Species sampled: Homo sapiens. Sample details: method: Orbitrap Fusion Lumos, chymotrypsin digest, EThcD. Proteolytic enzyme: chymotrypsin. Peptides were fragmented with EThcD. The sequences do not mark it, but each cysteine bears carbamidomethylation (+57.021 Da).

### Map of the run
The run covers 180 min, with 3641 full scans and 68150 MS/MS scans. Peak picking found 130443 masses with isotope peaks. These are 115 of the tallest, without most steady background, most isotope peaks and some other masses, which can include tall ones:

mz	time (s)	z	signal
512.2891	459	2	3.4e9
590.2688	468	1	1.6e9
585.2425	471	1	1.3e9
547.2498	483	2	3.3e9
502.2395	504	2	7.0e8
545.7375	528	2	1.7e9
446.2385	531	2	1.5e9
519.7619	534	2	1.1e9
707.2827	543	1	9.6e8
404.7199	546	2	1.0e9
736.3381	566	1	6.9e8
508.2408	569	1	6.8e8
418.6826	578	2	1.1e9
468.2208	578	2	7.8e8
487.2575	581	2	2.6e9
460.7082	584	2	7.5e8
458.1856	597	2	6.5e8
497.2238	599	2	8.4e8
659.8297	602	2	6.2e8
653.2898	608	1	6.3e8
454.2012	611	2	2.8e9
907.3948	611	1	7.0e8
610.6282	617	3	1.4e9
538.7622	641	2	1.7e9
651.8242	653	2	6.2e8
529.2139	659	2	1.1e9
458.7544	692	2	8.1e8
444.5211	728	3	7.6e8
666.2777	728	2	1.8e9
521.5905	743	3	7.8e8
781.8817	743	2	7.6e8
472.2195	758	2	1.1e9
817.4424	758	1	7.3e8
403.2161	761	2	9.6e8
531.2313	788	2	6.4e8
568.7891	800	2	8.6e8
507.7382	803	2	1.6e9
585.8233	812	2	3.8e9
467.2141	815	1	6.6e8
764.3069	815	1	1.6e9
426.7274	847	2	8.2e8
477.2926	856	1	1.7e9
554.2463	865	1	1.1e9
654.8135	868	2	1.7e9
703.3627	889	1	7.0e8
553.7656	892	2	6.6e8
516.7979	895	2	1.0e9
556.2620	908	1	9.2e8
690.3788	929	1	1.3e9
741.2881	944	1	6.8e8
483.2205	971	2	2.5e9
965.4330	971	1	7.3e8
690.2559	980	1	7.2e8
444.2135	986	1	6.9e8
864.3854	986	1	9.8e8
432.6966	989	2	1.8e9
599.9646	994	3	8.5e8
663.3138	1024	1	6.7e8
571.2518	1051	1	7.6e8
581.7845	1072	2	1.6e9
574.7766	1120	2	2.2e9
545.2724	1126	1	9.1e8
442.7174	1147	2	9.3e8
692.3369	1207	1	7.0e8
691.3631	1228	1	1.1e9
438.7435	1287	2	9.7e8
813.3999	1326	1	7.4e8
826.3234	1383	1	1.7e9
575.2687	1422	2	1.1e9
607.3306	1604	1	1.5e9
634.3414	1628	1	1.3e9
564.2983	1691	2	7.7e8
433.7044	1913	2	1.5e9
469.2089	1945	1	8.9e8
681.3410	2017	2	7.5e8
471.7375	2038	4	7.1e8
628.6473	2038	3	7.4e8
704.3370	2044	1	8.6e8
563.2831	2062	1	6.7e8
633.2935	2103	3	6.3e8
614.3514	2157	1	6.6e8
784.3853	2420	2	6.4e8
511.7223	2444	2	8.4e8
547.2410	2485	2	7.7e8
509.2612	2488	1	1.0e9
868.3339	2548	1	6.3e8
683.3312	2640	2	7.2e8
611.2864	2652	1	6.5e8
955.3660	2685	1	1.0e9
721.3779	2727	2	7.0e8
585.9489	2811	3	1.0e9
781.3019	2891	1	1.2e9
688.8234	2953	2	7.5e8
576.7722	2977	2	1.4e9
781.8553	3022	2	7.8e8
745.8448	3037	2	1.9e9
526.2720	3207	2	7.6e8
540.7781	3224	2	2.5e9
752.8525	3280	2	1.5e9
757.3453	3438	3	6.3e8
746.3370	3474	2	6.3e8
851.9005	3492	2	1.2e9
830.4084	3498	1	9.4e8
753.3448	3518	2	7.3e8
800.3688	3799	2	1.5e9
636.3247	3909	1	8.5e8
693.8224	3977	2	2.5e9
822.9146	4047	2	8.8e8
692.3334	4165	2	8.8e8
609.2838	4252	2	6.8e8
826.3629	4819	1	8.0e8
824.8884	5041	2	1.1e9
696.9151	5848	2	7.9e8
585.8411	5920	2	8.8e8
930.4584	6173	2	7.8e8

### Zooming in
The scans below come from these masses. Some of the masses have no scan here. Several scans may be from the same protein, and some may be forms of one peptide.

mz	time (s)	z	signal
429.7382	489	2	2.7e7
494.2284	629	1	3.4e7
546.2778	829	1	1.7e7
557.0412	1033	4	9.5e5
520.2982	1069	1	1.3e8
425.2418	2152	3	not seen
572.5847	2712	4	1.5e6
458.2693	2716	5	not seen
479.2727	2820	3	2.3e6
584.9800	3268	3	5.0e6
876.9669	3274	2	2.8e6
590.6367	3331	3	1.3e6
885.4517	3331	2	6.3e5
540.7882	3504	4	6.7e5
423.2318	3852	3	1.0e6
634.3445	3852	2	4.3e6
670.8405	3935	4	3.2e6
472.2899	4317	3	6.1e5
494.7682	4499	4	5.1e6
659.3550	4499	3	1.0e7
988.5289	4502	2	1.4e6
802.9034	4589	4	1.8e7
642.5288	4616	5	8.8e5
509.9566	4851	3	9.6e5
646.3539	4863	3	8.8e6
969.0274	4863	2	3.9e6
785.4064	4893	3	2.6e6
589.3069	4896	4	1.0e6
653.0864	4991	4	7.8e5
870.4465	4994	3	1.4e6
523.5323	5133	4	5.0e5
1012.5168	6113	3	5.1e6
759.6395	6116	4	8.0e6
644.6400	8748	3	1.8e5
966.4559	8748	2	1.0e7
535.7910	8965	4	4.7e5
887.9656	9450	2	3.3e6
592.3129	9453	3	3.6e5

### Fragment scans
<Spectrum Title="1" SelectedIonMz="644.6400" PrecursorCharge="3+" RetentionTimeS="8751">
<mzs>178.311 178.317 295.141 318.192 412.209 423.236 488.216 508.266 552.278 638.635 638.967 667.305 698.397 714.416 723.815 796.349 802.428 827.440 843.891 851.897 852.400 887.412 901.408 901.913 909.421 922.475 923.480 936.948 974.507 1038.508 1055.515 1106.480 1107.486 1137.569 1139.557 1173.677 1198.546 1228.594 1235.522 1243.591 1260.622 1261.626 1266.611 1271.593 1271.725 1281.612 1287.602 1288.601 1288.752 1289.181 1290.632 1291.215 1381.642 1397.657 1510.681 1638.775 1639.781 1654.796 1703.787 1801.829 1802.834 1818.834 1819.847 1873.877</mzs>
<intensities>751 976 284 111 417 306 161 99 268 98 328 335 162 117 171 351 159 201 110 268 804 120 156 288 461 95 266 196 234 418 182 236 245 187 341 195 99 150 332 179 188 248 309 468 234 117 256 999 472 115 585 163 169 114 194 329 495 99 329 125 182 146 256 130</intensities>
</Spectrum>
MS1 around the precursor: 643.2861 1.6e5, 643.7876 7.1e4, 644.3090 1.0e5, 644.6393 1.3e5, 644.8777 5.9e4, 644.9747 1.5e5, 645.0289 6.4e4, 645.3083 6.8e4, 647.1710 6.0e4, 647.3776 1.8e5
Sequence: NYKEDEYFENIIQNL
Probability correct: 0.99
Marked peaks: c13++ at 852.400 | z13+H at 1639.781 | c6 at 796.349 | c5 at 667.305 | c9 at 1235.522 | z13 at 1638.775 | c13 at 1703.787 | precursor-NH3+++ at 638.967 | z10 at 1266.611 | c3 at 423.236 | c2 at 295.141 | c4 at 552.278 | c8 isotope at 1107.486 | c8 at 1106.480 | z8 at 974.507 | z7 at 827.440 | z12 at 1510.681 | z9 at 1137.569 | z14 isotope at 1802.834 | z11 at 1381.642 | z6 at 698.397 | z14 at 1801.829 | y6 at 714.416 | y11 at 1397.657 | b13++ at 843.891 | y13 at 1654.796 | precursor-H2O+++ at 638.635

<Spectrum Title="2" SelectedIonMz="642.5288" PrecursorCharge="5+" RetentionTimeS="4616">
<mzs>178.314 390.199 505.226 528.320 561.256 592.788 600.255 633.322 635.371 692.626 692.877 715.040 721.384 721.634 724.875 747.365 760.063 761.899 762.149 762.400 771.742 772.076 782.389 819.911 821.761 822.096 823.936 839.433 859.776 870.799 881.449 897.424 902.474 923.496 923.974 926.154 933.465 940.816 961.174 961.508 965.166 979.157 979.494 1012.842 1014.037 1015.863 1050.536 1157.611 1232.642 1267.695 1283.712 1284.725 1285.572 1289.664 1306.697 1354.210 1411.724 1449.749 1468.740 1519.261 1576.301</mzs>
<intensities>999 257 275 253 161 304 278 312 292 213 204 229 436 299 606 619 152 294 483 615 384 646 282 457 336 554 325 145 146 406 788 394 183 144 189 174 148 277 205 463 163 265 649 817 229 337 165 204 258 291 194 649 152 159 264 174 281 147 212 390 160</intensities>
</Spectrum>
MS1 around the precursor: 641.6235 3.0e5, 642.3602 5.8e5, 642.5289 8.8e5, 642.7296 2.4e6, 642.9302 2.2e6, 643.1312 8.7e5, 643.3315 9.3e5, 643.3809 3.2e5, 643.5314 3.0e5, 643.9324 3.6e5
Sequence: VGTDDKNSVNHVIHIDQPRLGLPSRDYY
Probability correct: 0.99
Marked peaks: z26+++ at 1012.842 | c16++ at 881.449 | z25+++ isotope at 979.494 | c21+++ isotope at 772.076 | c7 at 747.365 | z12++ at 724.875 | z21+++ isotope at 822.096 | c26+++ isotope at 961.508 | c24+++ at 870.799 | z7 at 897.424 | c21+++ at 771.742 | z21+++ at 821.761 | c15++ at 823.936 | c6 at 633.322 | c11++ at 592.788 | z13++ at 782.389 | z4 at 600.255 | z24+++ at 940.816 | c5 at 505.226 | z25+++ at 979.157 | c4 at 390.199 | c19+++ at 715.040 | c26+++ at 961.174 | z23+++ at 902.474 | c9 at 933.465 | z12+H at 1449.749 | z22+++ at 859.776

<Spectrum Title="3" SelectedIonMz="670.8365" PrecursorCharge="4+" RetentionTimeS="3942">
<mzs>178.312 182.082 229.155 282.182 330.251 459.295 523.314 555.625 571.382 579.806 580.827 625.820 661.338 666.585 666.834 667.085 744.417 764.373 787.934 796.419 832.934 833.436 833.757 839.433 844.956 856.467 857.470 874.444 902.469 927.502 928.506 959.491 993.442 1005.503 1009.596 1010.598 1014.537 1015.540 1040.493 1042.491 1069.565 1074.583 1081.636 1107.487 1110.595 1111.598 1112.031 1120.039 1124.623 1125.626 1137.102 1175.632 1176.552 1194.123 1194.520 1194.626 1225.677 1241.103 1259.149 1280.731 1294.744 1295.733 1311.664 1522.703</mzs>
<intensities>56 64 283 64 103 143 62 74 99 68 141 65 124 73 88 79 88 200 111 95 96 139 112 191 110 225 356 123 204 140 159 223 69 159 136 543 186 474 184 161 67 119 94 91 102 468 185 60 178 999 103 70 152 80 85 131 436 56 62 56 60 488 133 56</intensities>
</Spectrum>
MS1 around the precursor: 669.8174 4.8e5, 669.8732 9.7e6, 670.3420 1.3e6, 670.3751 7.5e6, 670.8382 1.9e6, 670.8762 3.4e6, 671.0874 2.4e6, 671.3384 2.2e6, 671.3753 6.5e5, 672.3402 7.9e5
Sequence: AIKERIGYPDDIVSNDNKLNNEY
Probability correct: 0.99
Marked peaks: c17++ at 959.491 | c16++ at 902.469 | z6 at 764.373 | c22+++ at 839.433 | z19++ at 1112.031 | z20++ at 1176.552 | c4 at 459.295 | c10++ at 580.827 | c21++ isotope at 1194.626 | b22+++ at 833.757 | c14++ at 787.934 | c15++ at 844.956 | c20++ at 1137.102 | c3 at 330.251 | c21+++ at 796.419 | z9 at 1107.487 | precursor-NH3++++ isotope at 666.834 | c13++ at 744.417 | z10 at 1194.520 | c21++ at 1194.123 | precursor-NH3++++ 2nd isotope at 667.085 | precursor-NH3++++ at 666.585 | z8 at 993.442 | y1 at 182.082 | c9++ at 523.314 | y19++ at 1120.039 | z13+H at 1522.703

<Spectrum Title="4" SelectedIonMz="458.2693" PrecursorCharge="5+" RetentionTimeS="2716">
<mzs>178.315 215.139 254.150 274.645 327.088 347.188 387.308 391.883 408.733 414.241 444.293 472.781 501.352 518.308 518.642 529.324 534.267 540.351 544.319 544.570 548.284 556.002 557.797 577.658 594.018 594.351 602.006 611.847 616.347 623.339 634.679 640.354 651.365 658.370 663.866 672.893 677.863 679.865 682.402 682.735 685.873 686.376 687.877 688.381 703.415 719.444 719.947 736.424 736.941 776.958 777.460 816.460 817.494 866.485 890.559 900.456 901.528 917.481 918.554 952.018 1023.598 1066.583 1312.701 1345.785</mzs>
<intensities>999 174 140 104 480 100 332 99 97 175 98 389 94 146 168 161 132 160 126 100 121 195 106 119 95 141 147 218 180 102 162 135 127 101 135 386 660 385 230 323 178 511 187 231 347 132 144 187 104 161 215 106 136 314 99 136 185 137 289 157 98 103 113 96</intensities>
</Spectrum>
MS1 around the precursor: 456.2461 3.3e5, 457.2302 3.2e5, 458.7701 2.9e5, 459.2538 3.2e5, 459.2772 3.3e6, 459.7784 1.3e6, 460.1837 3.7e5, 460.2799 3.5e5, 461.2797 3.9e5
Sequence: IKKNGEEKLLPGLDLNHKQL
Probability correct: 0.99
Marked peaks: c8++ at 472.781 | z12++ at 672.893 | c3 at 387.308 | c18+++ isotope at 682.735 | c18+++ at 682.402 | c14++ isotope at 777.460 | c15+++ at 556.002 | z6 at 736.424 | z11++ at 616.347 | c14+++ isotope at 518.642 | z17+++ at 634.679 | c14++ at 776.958 | c9++ at 529.324 | y16+++ at 602.006 | c14+++ at 518.308 | c13++ isotope at 719.947 | c16+++ isotope at 594.351 | c13++ at 719.444 | z15+++ at 577.658 | c7 at 816.460 | z13++ at 736.941 | z5 at 623.339 | c7++ at 408.733 | z12+H at 1345.785 | c16+++ at 594.018 | c4 at 501.352

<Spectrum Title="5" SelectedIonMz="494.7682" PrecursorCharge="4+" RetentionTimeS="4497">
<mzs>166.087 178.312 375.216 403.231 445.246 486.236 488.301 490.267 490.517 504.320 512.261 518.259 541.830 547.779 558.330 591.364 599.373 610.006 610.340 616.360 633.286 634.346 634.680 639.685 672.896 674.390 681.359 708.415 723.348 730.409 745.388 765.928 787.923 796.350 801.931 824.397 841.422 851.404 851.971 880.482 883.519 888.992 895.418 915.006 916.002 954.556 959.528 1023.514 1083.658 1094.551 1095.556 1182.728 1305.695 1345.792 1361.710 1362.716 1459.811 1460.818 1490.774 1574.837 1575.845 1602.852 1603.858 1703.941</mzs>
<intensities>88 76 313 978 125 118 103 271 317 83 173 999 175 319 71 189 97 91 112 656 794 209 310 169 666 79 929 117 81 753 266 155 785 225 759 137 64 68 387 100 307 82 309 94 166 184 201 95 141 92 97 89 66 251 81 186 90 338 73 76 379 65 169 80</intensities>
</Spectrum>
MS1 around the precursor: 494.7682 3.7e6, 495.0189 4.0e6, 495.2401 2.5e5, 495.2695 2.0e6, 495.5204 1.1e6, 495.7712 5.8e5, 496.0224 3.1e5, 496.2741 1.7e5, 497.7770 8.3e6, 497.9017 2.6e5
Sequence: EAGKDDYVKALPGQLKPF
Probability correct: 0.99
Marked peaks: c5 at 518.259 | c4 at 403.231 | c13++ at 681.359 | c6 at 633.286 | z14++ at 787.923 | c15++ at 801.931 | z13++ at 730.409 | z12++ at 672.896 | z5 at 616.360 | z15++ at 851.971 | z14+H at 1575.845 | z13+H at 1460.818 | c10++ at 547.779 | precursor-NH3++++ at 490.517 | z3 at 375.216 | c8 at 895.418 | z8 at 883.519 | precursor-H2O++++ at 490.267 | c14++ at 745.388 | z12+H at 1345.792 | c7 at 796.350 | z11++ at 591.364 | z9 at 954.556 | z10++ at 541.830 | c9++ at 512.261 | z17++ at 916.002 | z10+H at 1083.658 | c17+++ isotope at 610.340 | z4 at 488.301 | z16++ at 880.482 | y11++ at 599.373 | c10 isotope at 1095.556 | c9 at 1023.514 | y17-H2O++ at 915.006 | c10 at 1094.551 | c17+++ at 610.006 | z13 at 1459.811 | z11+H at 1182.728 | y1 at 166.087 | y4 at 504.320 | c13 at 1361.710 | z15+H at 1703.941 | z6+H at 674.390 | z14 at 1574.837 | c15 at 1602.852

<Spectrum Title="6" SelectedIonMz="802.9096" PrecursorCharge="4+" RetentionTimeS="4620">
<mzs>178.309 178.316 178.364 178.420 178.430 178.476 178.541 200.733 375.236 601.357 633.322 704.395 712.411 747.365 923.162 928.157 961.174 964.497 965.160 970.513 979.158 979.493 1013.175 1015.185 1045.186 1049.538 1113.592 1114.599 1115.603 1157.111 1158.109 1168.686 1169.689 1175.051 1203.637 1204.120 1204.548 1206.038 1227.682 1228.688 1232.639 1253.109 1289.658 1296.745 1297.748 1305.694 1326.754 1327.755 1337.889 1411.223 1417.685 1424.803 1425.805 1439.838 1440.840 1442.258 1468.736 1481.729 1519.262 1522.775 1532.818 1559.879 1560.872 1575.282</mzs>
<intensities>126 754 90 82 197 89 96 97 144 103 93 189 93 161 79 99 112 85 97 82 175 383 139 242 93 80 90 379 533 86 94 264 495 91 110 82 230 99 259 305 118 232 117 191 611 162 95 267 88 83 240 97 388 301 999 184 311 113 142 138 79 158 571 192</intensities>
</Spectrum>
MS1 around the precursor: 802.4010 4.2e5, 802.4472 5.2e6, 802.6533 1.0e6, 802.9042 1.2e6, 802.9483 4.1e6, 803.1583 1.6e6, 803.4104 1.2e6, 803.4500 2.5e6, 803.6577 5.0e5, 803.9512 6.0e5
The same neutral mass as scan 2, at another charge and at about the same time. Shared peaks include scan 2's c6, c7, c26+++ and z25+++.
Sequence: VGTDDKNSVNHVIHIDQPRLGLPSRDYY
Probability correct: 0.90
Marked peaks: z25+++ isotope at 979.493 | z25+++ at 979.158 | c24++ at 1305.694 | c7 at 747.365 | c26+++ at 961.174 | c6 at 633.322 | c21++ at 1157.111

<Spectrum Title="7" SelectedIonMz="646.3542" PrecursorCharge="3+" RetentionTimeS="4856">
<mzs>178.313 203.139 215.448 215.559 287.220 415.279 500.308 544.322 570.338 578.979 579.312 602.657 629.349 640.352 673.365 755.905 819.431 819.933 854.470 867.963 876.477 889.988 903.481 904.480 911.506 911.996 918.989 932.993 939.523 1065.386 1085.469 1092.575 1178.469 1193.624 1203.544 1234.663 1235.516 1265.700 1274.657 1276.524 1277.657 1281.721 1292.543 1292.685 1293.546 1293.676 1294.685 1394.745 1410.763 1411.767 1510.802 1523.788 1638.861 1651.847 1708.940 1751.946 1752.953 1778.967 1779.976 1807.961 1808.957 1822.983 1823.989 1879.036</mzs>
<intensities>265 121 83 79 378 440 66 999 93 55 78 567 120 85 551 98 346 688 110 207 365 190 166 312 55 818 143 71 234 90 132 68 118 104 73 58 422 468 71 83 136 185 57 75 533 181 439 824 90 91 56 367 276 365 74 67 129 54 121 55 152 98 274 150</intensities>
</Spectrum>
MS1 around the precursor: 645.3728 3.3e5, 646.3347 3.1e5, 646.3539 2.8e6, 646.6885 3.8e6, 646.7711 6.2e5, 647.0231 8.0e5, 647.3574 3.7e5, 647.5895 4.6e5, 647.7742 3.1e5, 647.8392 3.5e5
Sequence: IRQEERLPIDENQLAL
Probability correct: 0.99
Marked peaks: c4 at 544.322 | z12 at 1394.745 | c15++ at 911.996 | c13++ at 819.933 | c5 at 673.365 | z11 at 1265.700 | c3 at 415.279 | c2 at 287.220 | z13 at 1523.788 | z14 at 1651.847 | c14++ at 876.477 | z15++ at 904.480 | c13 at 1638.861 | b14++ at 867.963 | y11 at 1281.721 | b15++ at 903.481 | z15+H at 1808.957 | c14 isotope at 1752.953 | y2 at 203.139 | c15 at 1822.983 | c12++ at 755.905 | y12 isotope at 1411.767 | y12 at 1410.763 | precursor-H2O+++ at 640.352 | c14 at 1751.946 | c12 at 1510.802 | z15 at 1807.961

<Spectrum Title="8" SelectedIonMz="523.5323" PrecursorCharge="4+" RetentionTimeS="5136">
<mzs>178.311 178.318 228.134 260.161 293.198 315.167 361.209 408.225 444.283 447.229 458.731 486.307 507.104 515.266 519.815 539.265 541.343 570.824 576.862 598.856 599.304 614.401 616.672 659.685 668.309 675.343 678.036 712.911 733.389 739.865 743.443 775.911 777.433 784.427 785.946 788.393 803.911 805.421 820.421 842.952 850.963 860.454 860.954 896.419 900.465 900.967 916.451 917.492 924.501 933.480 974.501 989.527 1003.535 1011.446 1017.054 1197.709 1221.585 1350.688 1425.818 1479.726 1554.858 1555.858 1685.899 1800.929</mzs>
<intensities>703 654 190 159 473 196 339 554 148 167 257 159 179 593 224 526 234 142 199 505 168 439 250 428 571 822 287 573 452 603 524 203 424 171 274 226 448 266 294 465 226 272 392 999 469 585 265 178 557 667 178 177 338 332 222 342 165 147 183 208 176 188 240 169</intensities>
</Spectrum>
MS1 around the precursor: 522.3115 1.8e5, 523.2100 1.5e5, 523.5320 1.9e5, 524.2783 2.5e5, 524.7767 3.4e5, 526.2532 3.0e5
Sequence: KFDMELDDLPKEKLKEL
Probability correct: 0.99
Marked peaks: c7 at 896.419 | c11++ at 675.343 | c12++ at 739.865 | z15++ isotope at 900.967 | z12++ at 712.911 | c5 at 668.309 | c15++ at 924.501 | c3 at 408.225 | c4 at 539.265 | z6 at 743.443 | z10++ at 598.856 | c2 at 293.198 | z15++ at 900.465 | z14++ at 842.952 | c13++ at 803.911 | z5 at 614.401 | c16+++ at 659.685 | z13++ at 777.433 | c14++ isotope at 860.954 | z10+H at 1197.709 | c8 at 1011.446 | c14++ at 860.454 | c15+++ at 616.672 | z14+H at 1685.899 | z9++ at 541.343 | y14++ at 850.963 | z13+H isotope at 1555.858 | z12+H at 1425.818 | z13+H at 1554.858 | z15+H at 1800.929 | c10 at 1221.585 | z4 at 486.307 | y7++ at 444.283

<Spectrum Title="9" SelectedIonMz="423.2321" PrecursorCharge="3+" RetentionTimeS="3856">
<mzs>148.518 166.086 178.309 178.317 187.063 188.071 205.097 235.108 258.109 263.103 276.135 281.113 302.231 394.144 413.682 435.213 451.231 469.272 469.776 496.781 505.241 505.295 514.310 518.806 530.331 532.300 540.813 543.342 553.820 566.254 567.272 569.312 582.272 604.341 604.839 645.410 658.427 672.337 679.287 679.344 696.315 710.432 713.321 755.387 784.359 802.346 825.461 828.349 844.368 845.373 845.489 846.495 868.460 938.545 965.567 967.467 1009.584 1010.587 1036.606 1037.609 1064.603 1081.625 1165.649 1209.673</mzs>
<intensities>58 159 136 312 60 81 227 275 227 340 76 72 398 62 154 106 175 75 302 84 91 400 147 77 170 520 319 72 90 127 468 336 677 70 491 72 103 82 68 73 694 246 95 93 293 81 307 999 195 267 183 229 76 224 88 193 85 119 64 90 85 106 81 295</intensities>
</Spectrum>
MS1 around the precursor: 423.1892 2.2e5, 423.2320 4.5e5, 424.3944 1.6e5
Sequence: RKDPVPDLAAW
Probability correct: 0.99
Marked peaks: b10++ at 532.300 | c9++ at 505.295 | c2 at 302.231 | c10++ at 540.813 | c7 at 825.461 | c8++ at 469.776 | c6 at 710.432 | y1 at 205.097 | c8 at 938.545 | z9 at 967.467 | c4 at 514.310 | z7 at 755.387 | c9 at 1009.584 | b9++ at 496.781 | y6 at 672.337 | y2 at 276.135 | y8 at 868.460

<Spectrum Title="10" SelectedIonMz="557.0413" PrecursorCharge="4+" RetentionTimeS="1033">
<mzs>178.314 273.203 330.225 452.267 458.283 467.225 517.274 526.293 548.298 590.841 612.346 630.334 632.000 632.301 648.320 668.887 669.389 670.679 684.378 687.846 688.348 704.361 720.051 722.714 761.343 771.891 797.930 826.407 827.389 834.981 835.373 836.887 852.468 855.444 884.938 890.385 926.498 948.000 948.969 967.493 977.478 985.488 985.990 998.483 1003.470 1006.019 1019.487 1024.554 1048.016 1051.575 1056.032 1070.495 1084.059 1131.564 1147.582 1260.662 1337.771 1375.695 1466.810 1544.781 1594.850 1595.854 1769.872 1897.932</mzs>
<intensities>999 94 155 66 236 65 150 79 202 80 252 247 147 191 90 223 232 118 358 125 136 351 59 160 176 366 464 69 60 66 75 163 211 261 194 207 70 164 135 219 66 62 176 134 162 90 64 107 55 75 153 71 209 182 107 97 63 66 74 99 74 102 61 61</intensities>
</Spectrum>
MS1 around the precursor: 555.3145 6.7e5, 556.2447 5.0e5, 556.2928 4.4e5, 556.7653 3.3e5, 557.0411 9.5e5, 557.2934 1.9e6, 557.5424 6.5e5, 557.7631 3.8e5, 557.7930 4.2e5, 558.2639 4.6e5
Sequence: VRGQEPAPDKKLEEDKGDTL
Probability correct: 0.99
Marked peaks: c14++ at 797.930 | z14++ at 771.891 | c6 at 684.378 | c19+++ at 704.361 | c15++ at 855.444 | c11++ at 612.346 | z11++ at 630.334 | c4 at 458.283 | c12++ isotope at 669.389 | c12++ at 668.887 | c9 at 967.493 | c8 at 852.468 | z8 at 890.385 | c10++ at 548.298 | z16++ at 884.938 | z6 at 632.301 | z10 at 1131.564 | z7 at 761.343 | c17++ at 948.000 | z9 at 1003.470 | c3 at 330.225 | c19++ at 1056.032 | z5 at 517.274 | z12++ isotope at 688.348 | z17++ at 948.969 | z12++ at 687.846 | c18+++ at 670.679 | y10 at 1147.582 | c14 isotope at 1595.854 | z11+H at 1260.662 | c2 at 273.203 | y6 at 648.320 | c14 at 1594.850 | z12+H at 1375.695 | z18++ at 977.478 | b9-NH3++ at 467.225 | y9 at 1019.487 | y18++ at 985.488 | z17+H at 1897.932 | z16+H at 1769.872

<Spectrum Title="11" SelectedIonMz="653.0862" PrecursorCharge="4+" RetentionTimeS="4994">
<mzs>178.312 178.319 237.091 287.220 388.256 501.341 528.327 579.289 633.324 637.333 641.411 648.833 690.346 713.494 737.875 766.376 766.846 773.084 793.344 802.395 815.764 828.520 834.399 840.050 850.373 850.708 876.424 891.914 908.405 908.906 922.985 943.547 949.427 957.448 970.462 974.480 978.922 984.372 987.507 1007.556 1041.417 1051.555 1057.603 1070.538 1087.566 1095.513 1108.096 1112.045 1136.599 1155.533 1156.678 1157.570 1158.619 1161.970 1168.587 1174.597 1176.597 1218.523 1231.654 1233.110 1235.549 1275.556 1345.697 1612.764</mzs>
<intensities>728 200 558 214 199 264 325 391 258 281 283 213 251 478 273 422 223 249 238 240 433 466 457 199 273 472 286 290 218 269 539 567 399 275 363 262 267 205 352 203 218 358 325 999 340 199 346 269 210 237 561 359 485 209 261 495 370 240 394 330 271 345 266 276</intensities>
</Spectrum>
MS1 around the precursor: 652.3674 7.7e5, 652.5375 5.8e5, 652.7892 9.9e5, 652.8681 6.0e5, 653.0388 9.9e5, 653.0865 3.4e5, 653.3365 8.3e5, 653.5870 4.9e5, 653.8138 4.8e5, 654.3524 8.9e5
Sequence: KEIILVDDNSSNEELKEKLTEY
Probability correct: 0.99
Marked peaks: c8 at 943.547 | c16++ at 922.985 | c20++ at 1158.619 | c6 at 713.494 | c7 at 828.520 | z14++ at 834.399 | c21+++ at 815.764 | z6 at 766.376 | z16++ at 949.427 | c11 at 1231.654 | y20++ at 1176.597 | c18++ at 1051.555 | c17++ at 987.507 | c19++ at 1108.096 | z21++ at 1233.110 | z15++ at 891.914 | z5 at 637.333 | c13++ at 737.875 | z19++ at 1112.045 | c12 at 1345.697 | c4 at 501.341 | z20++ at 1168.587 | z10++ at 633.324 | z11++ at 690.346 | c14++ at 802.395 | precursor-NH3++++ at 648.833 | z9 at 1136.599 | z8 at 1007.556 | c3 at 388.256

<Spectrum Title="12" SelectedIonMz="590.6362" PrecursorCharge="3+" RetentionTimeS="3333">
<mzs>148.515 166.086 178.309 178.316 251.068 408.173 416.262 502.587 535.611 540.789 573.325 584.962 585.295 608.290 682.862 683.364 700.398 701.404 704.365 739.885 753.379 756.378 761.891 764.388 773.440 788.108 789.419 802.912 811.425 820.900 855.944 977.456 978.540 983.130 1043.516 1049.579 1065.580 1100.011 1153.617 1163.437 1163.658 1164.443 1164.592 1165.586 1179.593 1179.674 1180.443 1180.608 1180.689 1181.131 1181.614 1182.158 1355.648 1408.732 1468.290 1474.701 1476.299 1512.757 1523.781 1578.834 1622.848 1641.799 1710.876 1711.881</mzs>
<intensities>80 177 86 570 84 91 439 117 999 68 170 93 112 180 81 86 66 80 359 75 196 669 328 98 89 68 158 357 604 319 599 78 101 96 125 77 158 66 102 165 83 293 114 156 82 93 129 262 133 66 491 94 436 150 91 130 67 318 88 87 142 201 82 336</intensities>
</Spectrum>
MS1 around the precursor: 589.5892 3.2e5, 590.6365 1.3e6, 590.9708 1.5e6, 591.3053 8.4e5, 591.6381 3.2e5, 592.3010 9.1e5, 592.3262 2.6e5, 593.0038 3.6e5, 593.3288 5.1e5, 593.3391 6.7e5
Sequence: IERRDGGIPADPNNVF
Probability correct: 0.99
Marked peaks: z14++ at 756.378 | c15++ at 811.425 | c3 at 416.262 | z13 at 1355.648 | b15++ at 802.912 | c14++ at 761.891 | z15++ at 820.900 | z14+H at 1512.757 | b11 at 1180.608 | z15+H at 1641.799 | b14++ at 753.379 | y1 at 166.086 | b10 at 1065.580 | c13 at 1408.732 | y10 at 1043.516 | precursor-NH3+++ isotope at 585.295 | y14++ at 764.388 | precursor-NH3+++ at 584.962

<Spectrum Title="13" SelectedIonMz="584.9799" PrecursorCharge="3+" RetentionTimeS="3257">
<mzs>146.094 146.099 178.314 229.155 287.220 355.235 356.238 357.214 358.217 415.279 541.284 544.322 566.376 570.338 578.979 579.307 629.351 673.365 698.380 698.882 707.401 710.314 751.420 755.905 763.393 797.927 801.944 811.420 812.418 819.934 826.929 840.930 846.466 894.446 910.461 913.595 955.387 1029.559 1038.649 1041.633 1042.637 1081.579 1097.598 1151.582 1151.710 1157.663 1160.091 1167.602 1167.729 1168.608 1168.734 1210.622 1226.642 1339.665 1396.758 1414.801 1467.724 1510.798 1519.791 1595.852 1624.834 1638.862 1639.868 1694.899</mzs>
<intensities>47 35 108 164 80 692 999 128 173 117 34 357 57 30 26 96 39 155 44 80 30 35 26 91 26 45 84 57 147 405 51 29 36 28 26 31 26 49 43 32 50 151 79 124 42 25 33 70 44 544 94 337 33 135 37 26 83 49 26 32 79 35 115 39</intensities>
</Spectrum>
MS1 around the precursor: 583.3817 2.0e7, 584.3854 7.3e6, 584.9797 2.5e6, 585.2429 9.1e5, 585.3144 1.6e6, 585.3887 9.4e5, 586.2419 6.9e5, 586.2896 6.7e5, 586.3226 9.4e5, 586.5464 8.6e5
Relative to scan 7, this peptide measures about 184.12 Da lighter. Shared peaks include that scan's c2, c3, c4, c5, c12, c12++, c13 and c13++. Shifted by that mass, divided by the ion's charge: scan 7's b15++ to 811.420 (b13++ here), y11 to 1097.598 (y9 here), y12 to 1226.642 (y10 here), z11 to 1081.579 (z9 here), z12 to 1210.622 (z10 here).
Sequence: IRQEERLPIDENQL
Probability correct: 0.99
Marked peaks: c13++ at 819.934 | c4 at 544.322 | z10 at 1210.622 | c5 at 673.365 | z9 at 1081.579 | z13++ at 812.418 | z11 at 1339.665 | c3 at 415.279 | precursor-NH3+++ at 579.307 | c12++ at 755.905 | z12 at 1467.724 | c2 at 287.220 | c11++ at 698.882 | z13+H at 1624.834 | y9 at 1097.598 | b13++ at 811.420 | c12 at 1510.798 | c11 at 1396.758 | c13 at 1638.862 | y10 at 1226.642 | precursor-H2O+++ at 578.979

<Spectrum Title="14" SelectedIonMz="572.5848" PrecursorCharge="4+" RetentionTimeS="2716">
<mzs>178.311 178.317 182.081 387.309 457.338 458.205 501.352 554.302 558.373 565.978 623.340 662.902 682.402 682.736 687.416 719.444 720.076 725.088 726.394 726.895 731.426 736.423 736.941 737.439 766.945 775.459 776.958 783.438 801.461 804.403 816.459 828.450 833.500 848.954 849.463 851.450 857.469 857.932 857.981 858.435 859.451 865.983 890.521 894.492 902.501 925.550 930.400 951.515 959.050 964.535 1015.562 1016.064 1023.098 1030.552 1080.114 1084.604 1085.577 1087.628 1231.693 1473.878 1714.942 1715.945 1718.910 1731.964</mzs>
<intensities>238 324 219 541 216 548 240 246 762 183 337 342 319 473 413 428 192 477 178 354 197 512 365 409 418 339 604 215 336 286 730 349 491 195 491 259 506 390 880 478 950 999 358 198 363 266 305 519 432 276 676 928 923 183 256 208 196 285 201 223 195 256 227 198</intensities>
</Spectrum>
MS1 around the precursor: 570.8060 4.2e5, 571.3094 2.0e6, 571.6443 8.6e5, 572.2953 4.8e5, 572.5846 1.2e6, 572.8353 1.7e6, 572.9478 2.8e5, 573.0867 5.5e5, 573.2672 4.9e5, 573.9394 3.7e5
Same neutral mass as scan 4, at another charge and at about the same time. The peaks in common include scan 4's c4, c7, c13++, c14++, c18+++, z5, z6 and z13++.
Sequence: IKKNGEEKLLPGLDLNHKQL
Probability correct: 0.99
Marked peaks: z15++ at 865.983 | z18++ isotope at 1016.064 | c18++ at 1023.098 | c5 at 558.373 | c7 at 816.459 | z18++ at 1015.562 | c14++ at 776.958 | c3 at 387.309 | z17++ at 951.515 | z6 at 736.423 | c15++ at 833.500 | y7-H2O at 849.463 | c19+++ at 725.088 | c18+++ isotope at 682.736 | c17++ at 959.050 | c13++ at 719.444 | c6 at 687.416 | z13++ isotope at 737.439 | z13++ at 736.941 | y16++ at 902.501 | c16++ at 890.521 | c12++ at 662.902 | z5 at 623.340 | z14++ at 801.461 | c18+++ at 682.402 | y19++ at 1087.628 | z8 at 964.535 | z7 at 851.450 | c4 at 501.352 | z13+H at 1473.878 | z11 at 1231.693 | z16++ at 894.492 | z15+H at 1731.964 | z19+++ at 720.076

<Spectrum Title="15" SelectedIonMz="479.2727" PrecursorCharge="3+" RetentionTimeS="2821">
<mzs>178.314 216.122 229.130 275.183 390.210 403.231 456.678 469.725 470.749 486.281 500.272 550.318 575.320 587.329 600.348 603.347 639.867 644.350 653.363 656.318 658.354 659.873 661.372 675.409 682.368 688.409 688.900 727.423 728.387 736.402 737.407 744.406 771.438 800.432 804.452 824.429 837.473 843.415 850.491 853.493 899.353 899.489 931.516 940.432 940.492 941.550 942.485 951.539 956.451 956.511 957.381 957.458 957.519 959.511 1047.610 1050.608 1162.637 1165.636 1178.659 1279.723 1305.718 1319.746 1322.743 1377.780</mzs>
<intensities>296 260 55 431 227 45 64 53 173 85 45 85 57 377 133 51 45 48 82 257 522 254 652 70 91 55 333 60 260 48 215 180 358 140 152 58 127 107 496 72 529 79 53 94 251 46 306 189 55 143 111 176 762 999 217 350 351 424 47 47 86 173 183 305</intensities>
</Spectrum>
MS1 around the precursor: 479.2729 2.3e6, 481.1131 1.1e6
Sequence: TRDLPHITVDRL
Probability correct: 0.99
Marked peaks: c11++ at 661.372 | c7 at 850.491 | c2 at 275.183 | c10 at 1165.636 | z5 at 587.329 | z10 at 1162.637 | c9 at 1050.608 | z11++ at 659.873 | c3 at 390.210 | z9 at 1047.610 | c6 at 737.407 | c8 at 951.539 | z11+H at 1319.746 | c5 at 600.348 | z7 at 837.473 | z4 at 486.281 | y7 at 853.493 | y5 at 603.347 | c6-H at 736.402 | b11-NH3++ at 644.350 | y10 at 1178.659 | y3 at 403.231

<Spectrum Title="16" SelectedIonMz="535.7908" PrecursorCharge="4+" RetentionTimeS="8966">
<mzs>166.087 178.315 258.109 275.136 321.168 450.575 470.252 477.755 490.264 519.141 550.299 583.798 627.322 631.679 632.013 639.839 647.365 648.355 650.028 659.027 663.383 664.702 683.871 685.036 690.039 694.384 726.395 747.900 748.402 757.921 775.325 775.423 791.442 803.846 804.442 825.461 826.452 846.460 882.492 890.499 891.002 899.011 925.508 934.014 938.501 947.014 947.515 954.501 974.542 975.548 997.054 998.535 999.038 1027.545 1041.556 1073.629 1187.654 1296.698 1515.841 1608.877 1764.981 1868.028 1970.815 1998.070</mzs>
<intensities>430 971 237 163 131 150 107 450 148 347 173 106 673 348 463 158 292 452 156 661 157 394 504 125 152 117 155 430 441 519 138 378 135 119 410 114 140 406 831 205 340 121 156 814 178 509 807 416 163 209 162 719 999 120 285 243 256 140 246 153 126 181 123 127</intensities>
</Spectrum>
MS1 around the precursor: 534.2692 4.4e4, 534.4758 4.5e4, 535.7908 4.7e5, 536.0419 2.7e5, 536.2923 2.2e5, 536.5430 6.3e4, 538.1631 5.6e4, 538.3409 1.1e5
Sequence: AGESKHVVEDLIAQIREVF
Probability correct: 0.99
Marked peaks: z17++ isotope at 999.038 | c16++ at 882.492 | z16++ at 934.014 | c17++ isotope at 947.515 | z17++ at 998.535 | c6 at 627.322 | b18+++ at 659.027 | z13++ at 757.921 | c17++ at 947.014 | c13++ at 683.871 | c17+++ isotope at 632.013 | c12++ at 648.355 | c9++ at 477.755 | c14++ isotope at 748.402 | y1 at 166.087 | c14++ at 747.900 | c9 at 954.501 | c15++ at 804.442 | z7 at 846.460 | c18+++ at 664.702 | z6 at 775.423 | c17+++ at 631.679 | z15++ isotope at 891.002 | z5 at 647.365 | z10 at 1187.654 | z13+H at 1515.841 | b3 at 258.109 | z15++ at 890.499 | z16+H at 1868.028 | b17++ at 938.501 | y4 at 550.299 | c3 at 275.136 | b12++ at 639.839 | y5 at 663.383 | c7 at 726.395 | b13+++ at 450.575 | c5 at 490.264 | z14++ at 826.452 | y6 at 791.442 | z18+++ at 685.036 | c8 at 825.461

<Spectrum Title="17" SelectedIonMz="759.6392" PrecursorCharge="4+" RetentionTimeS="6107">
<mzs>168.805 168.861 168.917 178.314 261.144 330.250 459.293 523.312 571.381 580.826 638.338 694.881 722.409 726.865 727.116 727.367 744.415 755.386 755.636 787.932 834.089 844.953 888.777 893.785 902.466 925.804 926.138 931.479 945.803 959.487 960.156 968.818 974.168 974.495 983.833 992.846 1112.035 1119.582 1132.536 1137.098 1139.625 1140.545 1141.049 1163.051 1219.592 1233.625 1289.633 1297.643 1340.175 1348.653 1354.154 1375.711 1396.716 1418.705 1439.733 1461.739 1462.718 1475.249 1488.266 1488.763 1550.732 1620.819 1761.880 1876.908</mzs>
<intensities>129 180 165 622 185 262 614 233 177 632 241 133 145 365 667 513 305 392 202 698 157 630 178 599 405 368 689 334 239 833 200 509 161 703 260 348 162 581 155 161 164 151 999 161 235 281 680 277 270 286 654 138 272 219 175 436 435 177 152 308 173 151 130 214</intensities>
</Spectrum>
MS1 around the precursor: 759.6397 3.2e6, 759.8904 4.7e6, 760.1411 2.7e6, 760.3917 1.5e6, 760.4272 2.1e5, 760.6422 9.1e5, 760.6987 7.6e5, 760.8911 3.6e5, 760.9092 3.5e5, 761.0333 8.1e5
Compared with scan 3, this peptide measures about 355.21 Da heavier. Recurring here: that scan's c9++, c10++, c13++, c14++, c15++, c16++, c17++ and c20++. Shifted by that mass, divided by the ion's charge: that scan's y19++ to 1297.643 (y22++ here), z6 to 1119.582 (z9 here), z8 to 1348.653 (z11 here), z19++ to 1289.633 (z22++ here), z20++ to 1354.154 (z23++ here).
Sequence: AIKERIGYPDDIVSNDNKLNNEYLEL
Probability correct: 0.99
Marked peaks: c17++ at 959.487 | c25+++ at 974.495 | c14++ at 787.932 | b24+++ isotope at 926.138 | z22++ at 1289.633 | z23++ at 1354.154 | c10++ at 580.826 | c15++ at 844.953 | c4 at 459.293 | c23+++ at 893.785 | z9 at 1119.582 | b25+++ at 968.818 | c16++ at 902.466 | precursor-NH3++++ at 755.386 | b24+++ at 925.804 | c24+++ at 931.479 | c13++ at 744.415 | z11 at 1348.653 | z10 at 1233.625 | y22++ at 1297.643 | c24++ at 1396.716 | c23++ at 1340.175 | c3 at 330.250 | c11++ at 638.338 | z24+++ at 945.803 | y21++ at 1219.592 | c9++ at 523.312 | z16 at 1876.908 | precursor-NH3++++ isotope at 755.636 | y2 at 261.144 | z13+H at 1550.732 | y20++ at 1163.051 | c20++ at 1137.098 | c12++ at 694.881 | z15 at 1761.880

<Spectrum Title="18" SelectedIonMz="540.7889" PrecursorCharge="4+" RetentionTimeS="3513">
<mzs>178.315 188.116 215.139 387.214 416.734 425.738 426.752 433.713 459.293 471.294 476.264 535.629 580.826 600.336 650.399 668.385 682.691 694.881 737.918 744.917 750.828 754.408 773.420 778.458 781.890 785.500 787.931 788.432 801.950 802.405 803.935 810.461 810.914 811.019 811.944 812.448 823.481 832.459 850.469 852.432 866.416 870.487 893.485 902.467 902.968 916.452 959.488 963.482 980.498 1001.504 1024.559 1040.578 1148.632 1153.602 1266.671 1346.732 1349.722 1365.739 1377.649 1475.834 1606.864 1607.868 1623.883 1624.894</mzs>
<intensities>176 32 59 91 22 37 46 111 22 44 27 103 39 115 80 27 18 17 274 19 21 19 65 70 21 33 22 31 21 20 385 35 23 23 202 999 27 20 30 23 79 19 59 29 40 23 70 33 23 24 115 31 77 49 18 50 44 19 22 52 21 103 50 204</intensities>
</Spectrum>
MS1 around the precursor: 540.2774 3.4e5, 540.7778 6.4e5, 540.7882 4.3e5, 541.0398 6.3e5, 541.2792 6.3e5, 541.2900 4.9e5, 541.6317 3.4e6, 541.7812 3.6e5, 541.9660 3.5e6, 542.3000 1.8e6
Against scan 3, the neutral mass is about 520.19 Da lighter. Recurring here: scan 3's c4, c10++, c14++, c16++ and c17++. Shifted by that mass, divided by the ion's charge: that scan's z20++ to 916.452 (z16++ here).
Sequence: AIKERIGYPDDIVSNDNKL
Probability correct: 0.90
Marked peaks: c17++ at 959.488 | c16++ isotope at 902.968 | c10++ at 580.826 | c7 at 785.500 | c14++ isotope at 788.432 | c16++ at 902.467 | z9 at 1001.504 | z17++ at 980.498 | z16++ at 916.452 | c14++ at 787.931 | z12+H at 1377.649 | c4 at 459.293 | y14++ at 781.890 | c18+++ at 682.691 | c12++ at 694.881
Probable second peptide in the scan: EKVPEGPIPPSTPKF, 3+, precursor 541.63. Ions: y7 at 773.420 | b8 at 850.469 | y10 at 1040.578 | y12 at 1266.671 | y13 at 1365.739

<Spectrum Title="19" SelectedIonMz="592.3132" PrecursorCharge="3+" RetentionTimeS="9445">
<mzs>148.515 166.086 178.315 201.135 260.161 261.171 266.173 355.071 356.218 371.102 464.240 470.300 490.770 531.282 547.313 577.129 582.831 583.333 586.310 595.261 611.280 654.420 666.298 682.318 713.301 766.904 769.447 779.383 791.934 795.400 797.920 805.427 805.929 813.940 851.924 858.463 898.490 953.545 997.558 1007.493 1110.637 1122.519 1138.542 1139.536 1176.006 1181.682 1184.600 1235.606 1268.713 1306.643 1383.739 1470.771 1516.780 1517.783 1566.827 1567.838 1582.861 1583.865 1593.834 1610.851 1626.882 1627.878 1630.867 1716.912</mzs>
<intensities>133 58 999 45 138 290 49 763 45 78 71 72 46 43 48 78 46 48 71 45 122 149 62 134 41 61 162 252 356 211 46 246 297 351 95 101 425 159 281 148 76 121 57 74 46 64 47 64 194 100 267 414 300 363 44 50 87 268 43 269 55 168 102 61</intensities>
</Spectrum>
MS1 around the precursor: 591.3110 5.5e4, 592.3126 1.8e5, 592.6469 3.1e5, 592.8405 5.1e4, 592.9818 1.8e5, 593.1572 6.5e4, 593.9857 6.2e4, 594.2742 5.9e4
Sequence: ELLPALDEVLASDSRF
Probability correct: 0.99
Marked peaks: c8 at 898.490 | c14 at 1470.771 | z14+H at 1517.783 | c15++ at 813.940 | z14 at 1516.780 | b15++ isotope at 805.929 | c9 at 997.558 | c13 at 1383.739 | z7 at 779.383 | b15++ at 805.427 | y7 at 795.400 | c12 at 1268.713 | y15-H2O at 1627.878 | c7 at 769.447 | c6 at 654.420 | z9 at 1007.493 | c2 at 260.161 | y6 at 682.318 | y5 at 611.280 | z10 at 1122.519 | z15+H at 1630.867 | z12 at 1306.643 | c10 at 1110.637 | y10 isotope at 1139.536 | c4 at 470.300 | precursor-H2O+++ at 586.310 | c11 at 1181.682 | z11 at 1235.606 | z6 at 666.298 | y14++ at 766.904 | y1 at 166.086 | y10 at 1138.542 | c15 at 1626.882 | b3 at 356.218 | z5 at 595.261

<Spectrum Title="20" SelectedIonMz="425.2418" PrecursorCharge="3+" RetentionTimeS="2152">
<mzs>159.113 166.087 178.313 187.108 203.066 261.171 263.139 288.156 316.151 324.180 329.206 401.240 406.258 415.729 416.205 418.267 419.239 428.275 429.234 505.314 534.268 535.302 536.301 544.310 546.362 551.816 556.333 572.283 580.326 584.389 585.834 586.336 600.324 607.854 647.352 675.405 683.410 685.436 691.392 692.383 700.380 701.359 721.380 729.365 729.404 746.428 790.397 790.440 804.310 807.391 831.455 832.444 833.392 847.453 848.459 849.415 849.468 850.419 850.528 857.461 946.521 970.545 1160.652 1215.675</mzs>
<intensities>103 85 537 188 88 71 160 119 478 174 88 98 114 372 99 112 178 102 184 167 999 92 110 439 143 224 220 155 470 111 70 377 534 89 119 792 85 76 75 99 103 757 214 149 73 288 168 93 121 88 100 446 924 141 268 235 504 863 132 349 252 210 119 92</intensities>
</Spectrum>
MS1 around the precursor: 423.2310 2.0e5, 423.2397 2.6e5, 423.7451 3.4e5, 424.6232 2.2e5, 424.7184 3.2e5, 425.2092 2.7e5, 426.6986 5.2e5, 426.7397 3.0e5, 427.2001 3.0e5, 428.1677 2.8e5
Sequence: SVTLKEDGVRGL
Probability correct: 0.99
Marked peaks: c6 at 675.405 | z6 at 600.324 | c11++ at 580.326 | y10++ at 544.310 | z8 at 857.461 | c9 at 946.521 | c10++ at 551.816 | z9 at 970.545 | b2 at 187.108 | z8++ at 429.234 | precursor-H2O+++ at 419.239 | z7 at 729.365 | c5 at 546.362 | c8 at 847.453 | b3 at 288.156 | c4 at 418.267 | z10++ at 536.301 | a2 at 159.113 | z4 at 428.275 | b4 at 401.240 | y10-H2O++ at 535.302 | z3 at 329.206 | z11++ at 585.834

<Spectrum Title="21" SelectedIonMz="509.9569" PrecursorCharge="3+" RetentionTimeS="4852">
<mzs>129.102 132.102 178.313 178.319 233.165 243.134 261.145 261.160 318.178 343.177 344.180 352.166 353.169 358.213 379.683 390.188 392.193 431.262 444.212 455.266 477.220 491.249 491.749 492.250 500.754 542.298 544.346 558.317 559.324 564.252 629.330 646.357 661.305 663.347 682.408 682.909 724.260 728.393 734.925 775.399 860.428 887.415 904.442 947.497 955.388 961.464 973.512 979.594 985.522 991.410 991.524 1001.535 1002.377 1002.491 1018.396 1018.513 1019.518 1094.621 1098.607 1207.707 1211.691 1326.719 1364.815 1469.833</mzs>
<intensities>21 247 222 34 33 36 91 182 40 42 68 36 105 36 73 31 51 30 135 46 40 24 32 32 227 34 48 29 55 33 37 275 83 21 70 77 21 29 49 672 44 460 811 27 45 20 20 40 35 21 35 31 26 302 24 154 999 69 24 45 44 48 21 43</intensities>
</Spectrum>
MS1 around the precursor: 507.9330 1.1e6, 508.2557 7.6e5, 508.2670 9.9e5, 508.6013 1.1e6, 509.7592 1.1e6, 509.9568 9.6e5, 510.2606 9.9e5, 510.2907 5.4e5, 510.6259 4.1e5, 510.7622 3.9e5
Sequence: GKDLLLPQPDLRY
Probability correct: 0.99
Marked peaks: c12++ isotope at 682.909 | c12++ at 682.408 | c10 at 1094.621 | c5 at 544.346 | z11 at 1326.719 | c11 at 1207.707 | z10 at 1211.691 | c3 at 318.178 | c9 at 979.594 | z8 at 985.522 | y8 at 1001.535 | c4 at 431.262 | z9 at 1098.607 | y5 at 663.347

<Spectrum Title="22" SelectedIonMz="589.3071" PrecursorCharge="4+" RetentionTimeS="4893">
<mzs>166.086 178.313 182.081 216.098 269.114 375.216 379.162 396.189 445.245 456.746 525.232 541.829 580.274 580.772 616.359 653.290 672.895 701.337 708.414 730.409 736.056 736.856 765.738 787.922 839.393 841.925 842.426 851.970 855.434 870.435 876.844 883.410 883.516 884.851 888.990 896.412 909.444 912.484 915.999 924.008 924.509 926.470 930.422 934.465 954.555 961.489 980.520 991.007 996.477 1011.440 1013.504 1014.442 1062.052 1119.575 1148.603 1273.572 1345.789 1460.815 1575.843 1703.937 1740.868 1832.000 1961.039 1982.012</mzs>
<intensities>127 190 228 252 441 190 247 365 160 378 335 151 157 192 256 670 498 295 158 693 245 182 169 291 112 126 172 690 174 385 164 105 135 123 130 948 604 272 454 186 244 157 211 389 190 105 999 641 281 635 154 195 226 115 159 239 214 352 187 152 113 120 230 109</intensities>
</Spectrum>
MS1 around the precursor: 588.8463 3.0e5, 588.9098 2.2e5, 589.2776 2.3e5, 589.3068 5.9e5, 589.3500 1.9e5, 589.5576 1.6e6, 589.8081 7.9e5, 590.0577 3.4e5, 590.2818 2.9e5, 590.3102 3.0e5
Against scan 5, the neutral mass is about 378.16 Da heavier. Recurring here: that scan's z8, z9, z10++, z12++, z13++, z14++, z15++ and z17++. Moved by the same mass, divided by the ion's charge: that scan's c5 to 896.412 (c8 here), c6 to 1011.440 (c9 here), c8 to 1273.572 (c11 here), c9++ to 701.337 (c12++ here), c10++ to 736.856 (c13++ here).
Sequence: TNYEAGKDDYVKALPGQLKPF
Probability correct: 0.99
Marked peaks: z18++ at 980.520 | c8 at 896.412 | z13++ at 730.409 | z15++ at 851.970 | c6 at 653.290 | c18++ at 991.007 | c9 at 1011.440 | z12++ at 672.895 | z17++ at 915.999 | c17++ at 934.465 | c16++ at 870.435 | c3 at 396.189 | z13+H at 1460.815 | c4 at 525.232 | c12++ at 701.337 | z14++ at 787.922 | z5 at 616.359 | b2 at 216.098 | b3 at 379.162 | c20+++ at 736.056 | y17++ isotope at 924.509 | c11 at 1273.572 | z18+H at 1961.039 | z19++ at 1062.052 | z12+H at 1345.789 | z3 at 375.216 | z9 at 954.555 | z14+H at 1575.843 | y17++ at 924.008 | c13++ at 736.856 | c15++ isotope at 842.426 | z15+H at 1703.937 | z10++ at 541.829 | z8 at 883.516 | y1 at 166.086 | c15++ at 841.925 | z17+H at 1832.000

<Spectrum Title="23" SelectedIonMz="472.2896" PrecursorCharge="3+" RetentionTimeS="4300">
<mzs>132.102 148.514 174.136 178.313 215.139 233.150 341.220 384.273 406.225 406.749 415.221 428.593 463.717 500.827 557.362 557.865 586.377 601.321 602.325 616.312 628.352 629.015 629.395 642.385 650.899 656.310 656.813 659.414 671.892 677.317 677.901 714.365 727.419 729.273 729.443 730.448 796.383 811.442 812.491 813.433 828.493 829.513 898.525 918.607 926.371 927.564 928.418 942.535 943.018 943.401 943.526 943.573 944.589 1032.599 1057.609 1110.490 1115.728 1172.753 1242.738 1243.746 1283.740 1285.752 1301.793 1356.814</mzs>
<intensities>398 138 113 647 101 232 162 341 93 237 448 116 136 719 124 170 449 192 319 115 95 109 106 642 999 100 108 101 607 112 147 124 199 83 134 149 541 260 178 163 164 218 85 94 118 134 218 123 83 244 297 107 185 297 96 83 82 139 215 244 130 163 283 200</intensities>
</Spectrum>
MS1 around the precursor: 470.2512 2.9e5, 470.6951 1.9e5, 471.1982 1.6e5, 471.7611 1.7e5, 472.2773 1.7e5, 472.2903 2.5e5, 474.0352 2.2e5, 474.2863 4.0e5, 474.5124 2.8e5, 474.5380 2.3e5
Sequence: RLPRPLPAVPGEL
Probability correct: 0.98
Marked peaks: c12++ at 650.899 | b9++ at 500.827 | b12++ at 642.385 | c11++ at 586.377 | y4 at 415.221 | y1 at 132.102 | c3 at 384.273 | z10 at 1032.599 | z12+H at 1243.746 | z12 at 1242.738 | c10++ at 557.865 | c1 at 174.136 | c8 at 918.607

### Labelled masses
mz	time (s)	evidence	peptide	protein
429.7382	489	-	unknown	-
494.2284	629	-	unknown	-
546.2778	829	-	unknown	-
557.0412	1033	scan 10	VRGQEPAPDKKLEEDKGDTL	GALNT18
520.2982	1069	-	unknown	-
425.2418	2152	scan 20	SVTLKEDGVRGL	SLC25A3
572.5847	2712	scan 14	IKKNGEEKLLPGLDLNHKQL	MME
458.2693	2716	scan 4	IKKNGEEKLLPGLDLNHKQL	MME
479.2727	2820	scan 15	TRDLPHITVDRL	MMP7
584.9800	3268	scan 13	IRQEERLPIDENQL	MME
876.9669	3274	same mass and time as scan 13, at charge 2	IRQEERLPIDENQL	MME
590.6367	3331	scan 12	IERRDGGIPADPNNVF	GPT
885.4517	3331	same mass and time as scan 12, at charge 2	IERRDGGIPADPNNVF	GPT
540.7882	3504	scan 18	AIKERIGYPDDIVSNDNKL	MME
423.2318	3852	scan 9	RKDPVPDLAAW	NAGLU
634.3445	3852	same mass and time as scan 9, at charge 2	RKDPVPDLAAW	NAGLU
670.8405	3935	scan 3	AIKERIGYPDDIVSNDNKLNNEY	MME
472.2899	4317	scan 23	RLPRPLPAVPGEL	NAGLU
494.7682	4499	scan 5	EAGKDDYVKALPGQLKPF	GSTP1
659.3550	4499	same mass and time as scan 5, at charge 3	EAGKDDYVKALPGQLKPF	GSTP1
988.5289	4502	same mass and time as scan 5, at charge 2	EAGKDDYVKALPGQLKPF	GSTP1
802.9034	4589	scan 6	VGTDDKNSVNHVIHIDQPRLGLPSRDYY	MME
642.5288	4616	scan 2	VGTDDKNSVNHVIHIDQPRLGLPSRDYY	MME
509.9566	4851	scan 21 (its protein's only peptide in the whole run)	GKDLLLPQPDLRY	LRG1 (rests on one peptide)
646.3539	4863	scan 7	IRQEERLPIDENQLAL	MME
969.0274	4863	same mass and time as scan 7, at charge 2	IRQEERLPIDENQLAL	MME
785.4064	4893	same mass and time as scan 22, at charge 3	TNYEAGKDDYVKALPGQLKPF	GSTP1
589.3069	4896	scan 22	TNYEAGKDDYVKALPGQLKPF	GSTP1
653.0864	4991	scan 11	KEIILVDDNSSNEELKEKLTEY	GALNT18
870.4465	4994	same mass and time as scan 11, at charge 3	KEIILVDDNSSNEELKEKLTEY	GALNT18
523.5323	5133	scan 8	KFDMELDDLPKEKLKEL	MAPK1
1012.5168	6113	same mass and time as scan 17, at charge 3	AIKERIGYPDDIVSNDNKLNNEYLEL	MME
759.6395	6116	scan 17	AIKERIGYPDDIVSNDNKLNNEYLEL	MME
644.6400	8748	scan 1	NYKEDEYFENIIQNL	MME
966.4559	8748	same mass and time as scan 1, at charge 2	NYKEDEYFENIIQNL	MME
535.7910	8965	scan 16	AGESKHVVEDLIAQIREVF	MME
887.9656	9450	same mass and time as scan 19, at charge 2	ELLPALDEVLASDSRF	NAGLU
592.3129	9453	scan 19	ELLPALDEVLASDSRF	NAGLU

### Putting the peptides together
- Scans 1, 2, 3, 4, 6, 7, 13, 14, 16, 17 and 18: 9 peptides of Neprilysin (MME, P08473). These scans cover residues 205-232, 256-271, 433-451, 475-515 and 666-685 of its 750 residues.
- Scans 5 and 22: 2 peptides of Glutathione S-transferase P (GSTP1, P09211). These scans cover residues 110-130 of its 210 residues.
- Scans 9, 19 and 23: 3 peptides of Alpha-N-acetylglucosaminidase (NAGLU, P54802). These scans cover residues 109-121, 464-474 and 601-616 of its 743 residues.
- Scans 10 and 11: 2 peptides of Polypeptide N-acetylgalactosaminyltransferase 18 (GALNT18, Q6P9A2). These scans cover residues 41-60 and 187-208 of its 607 residues.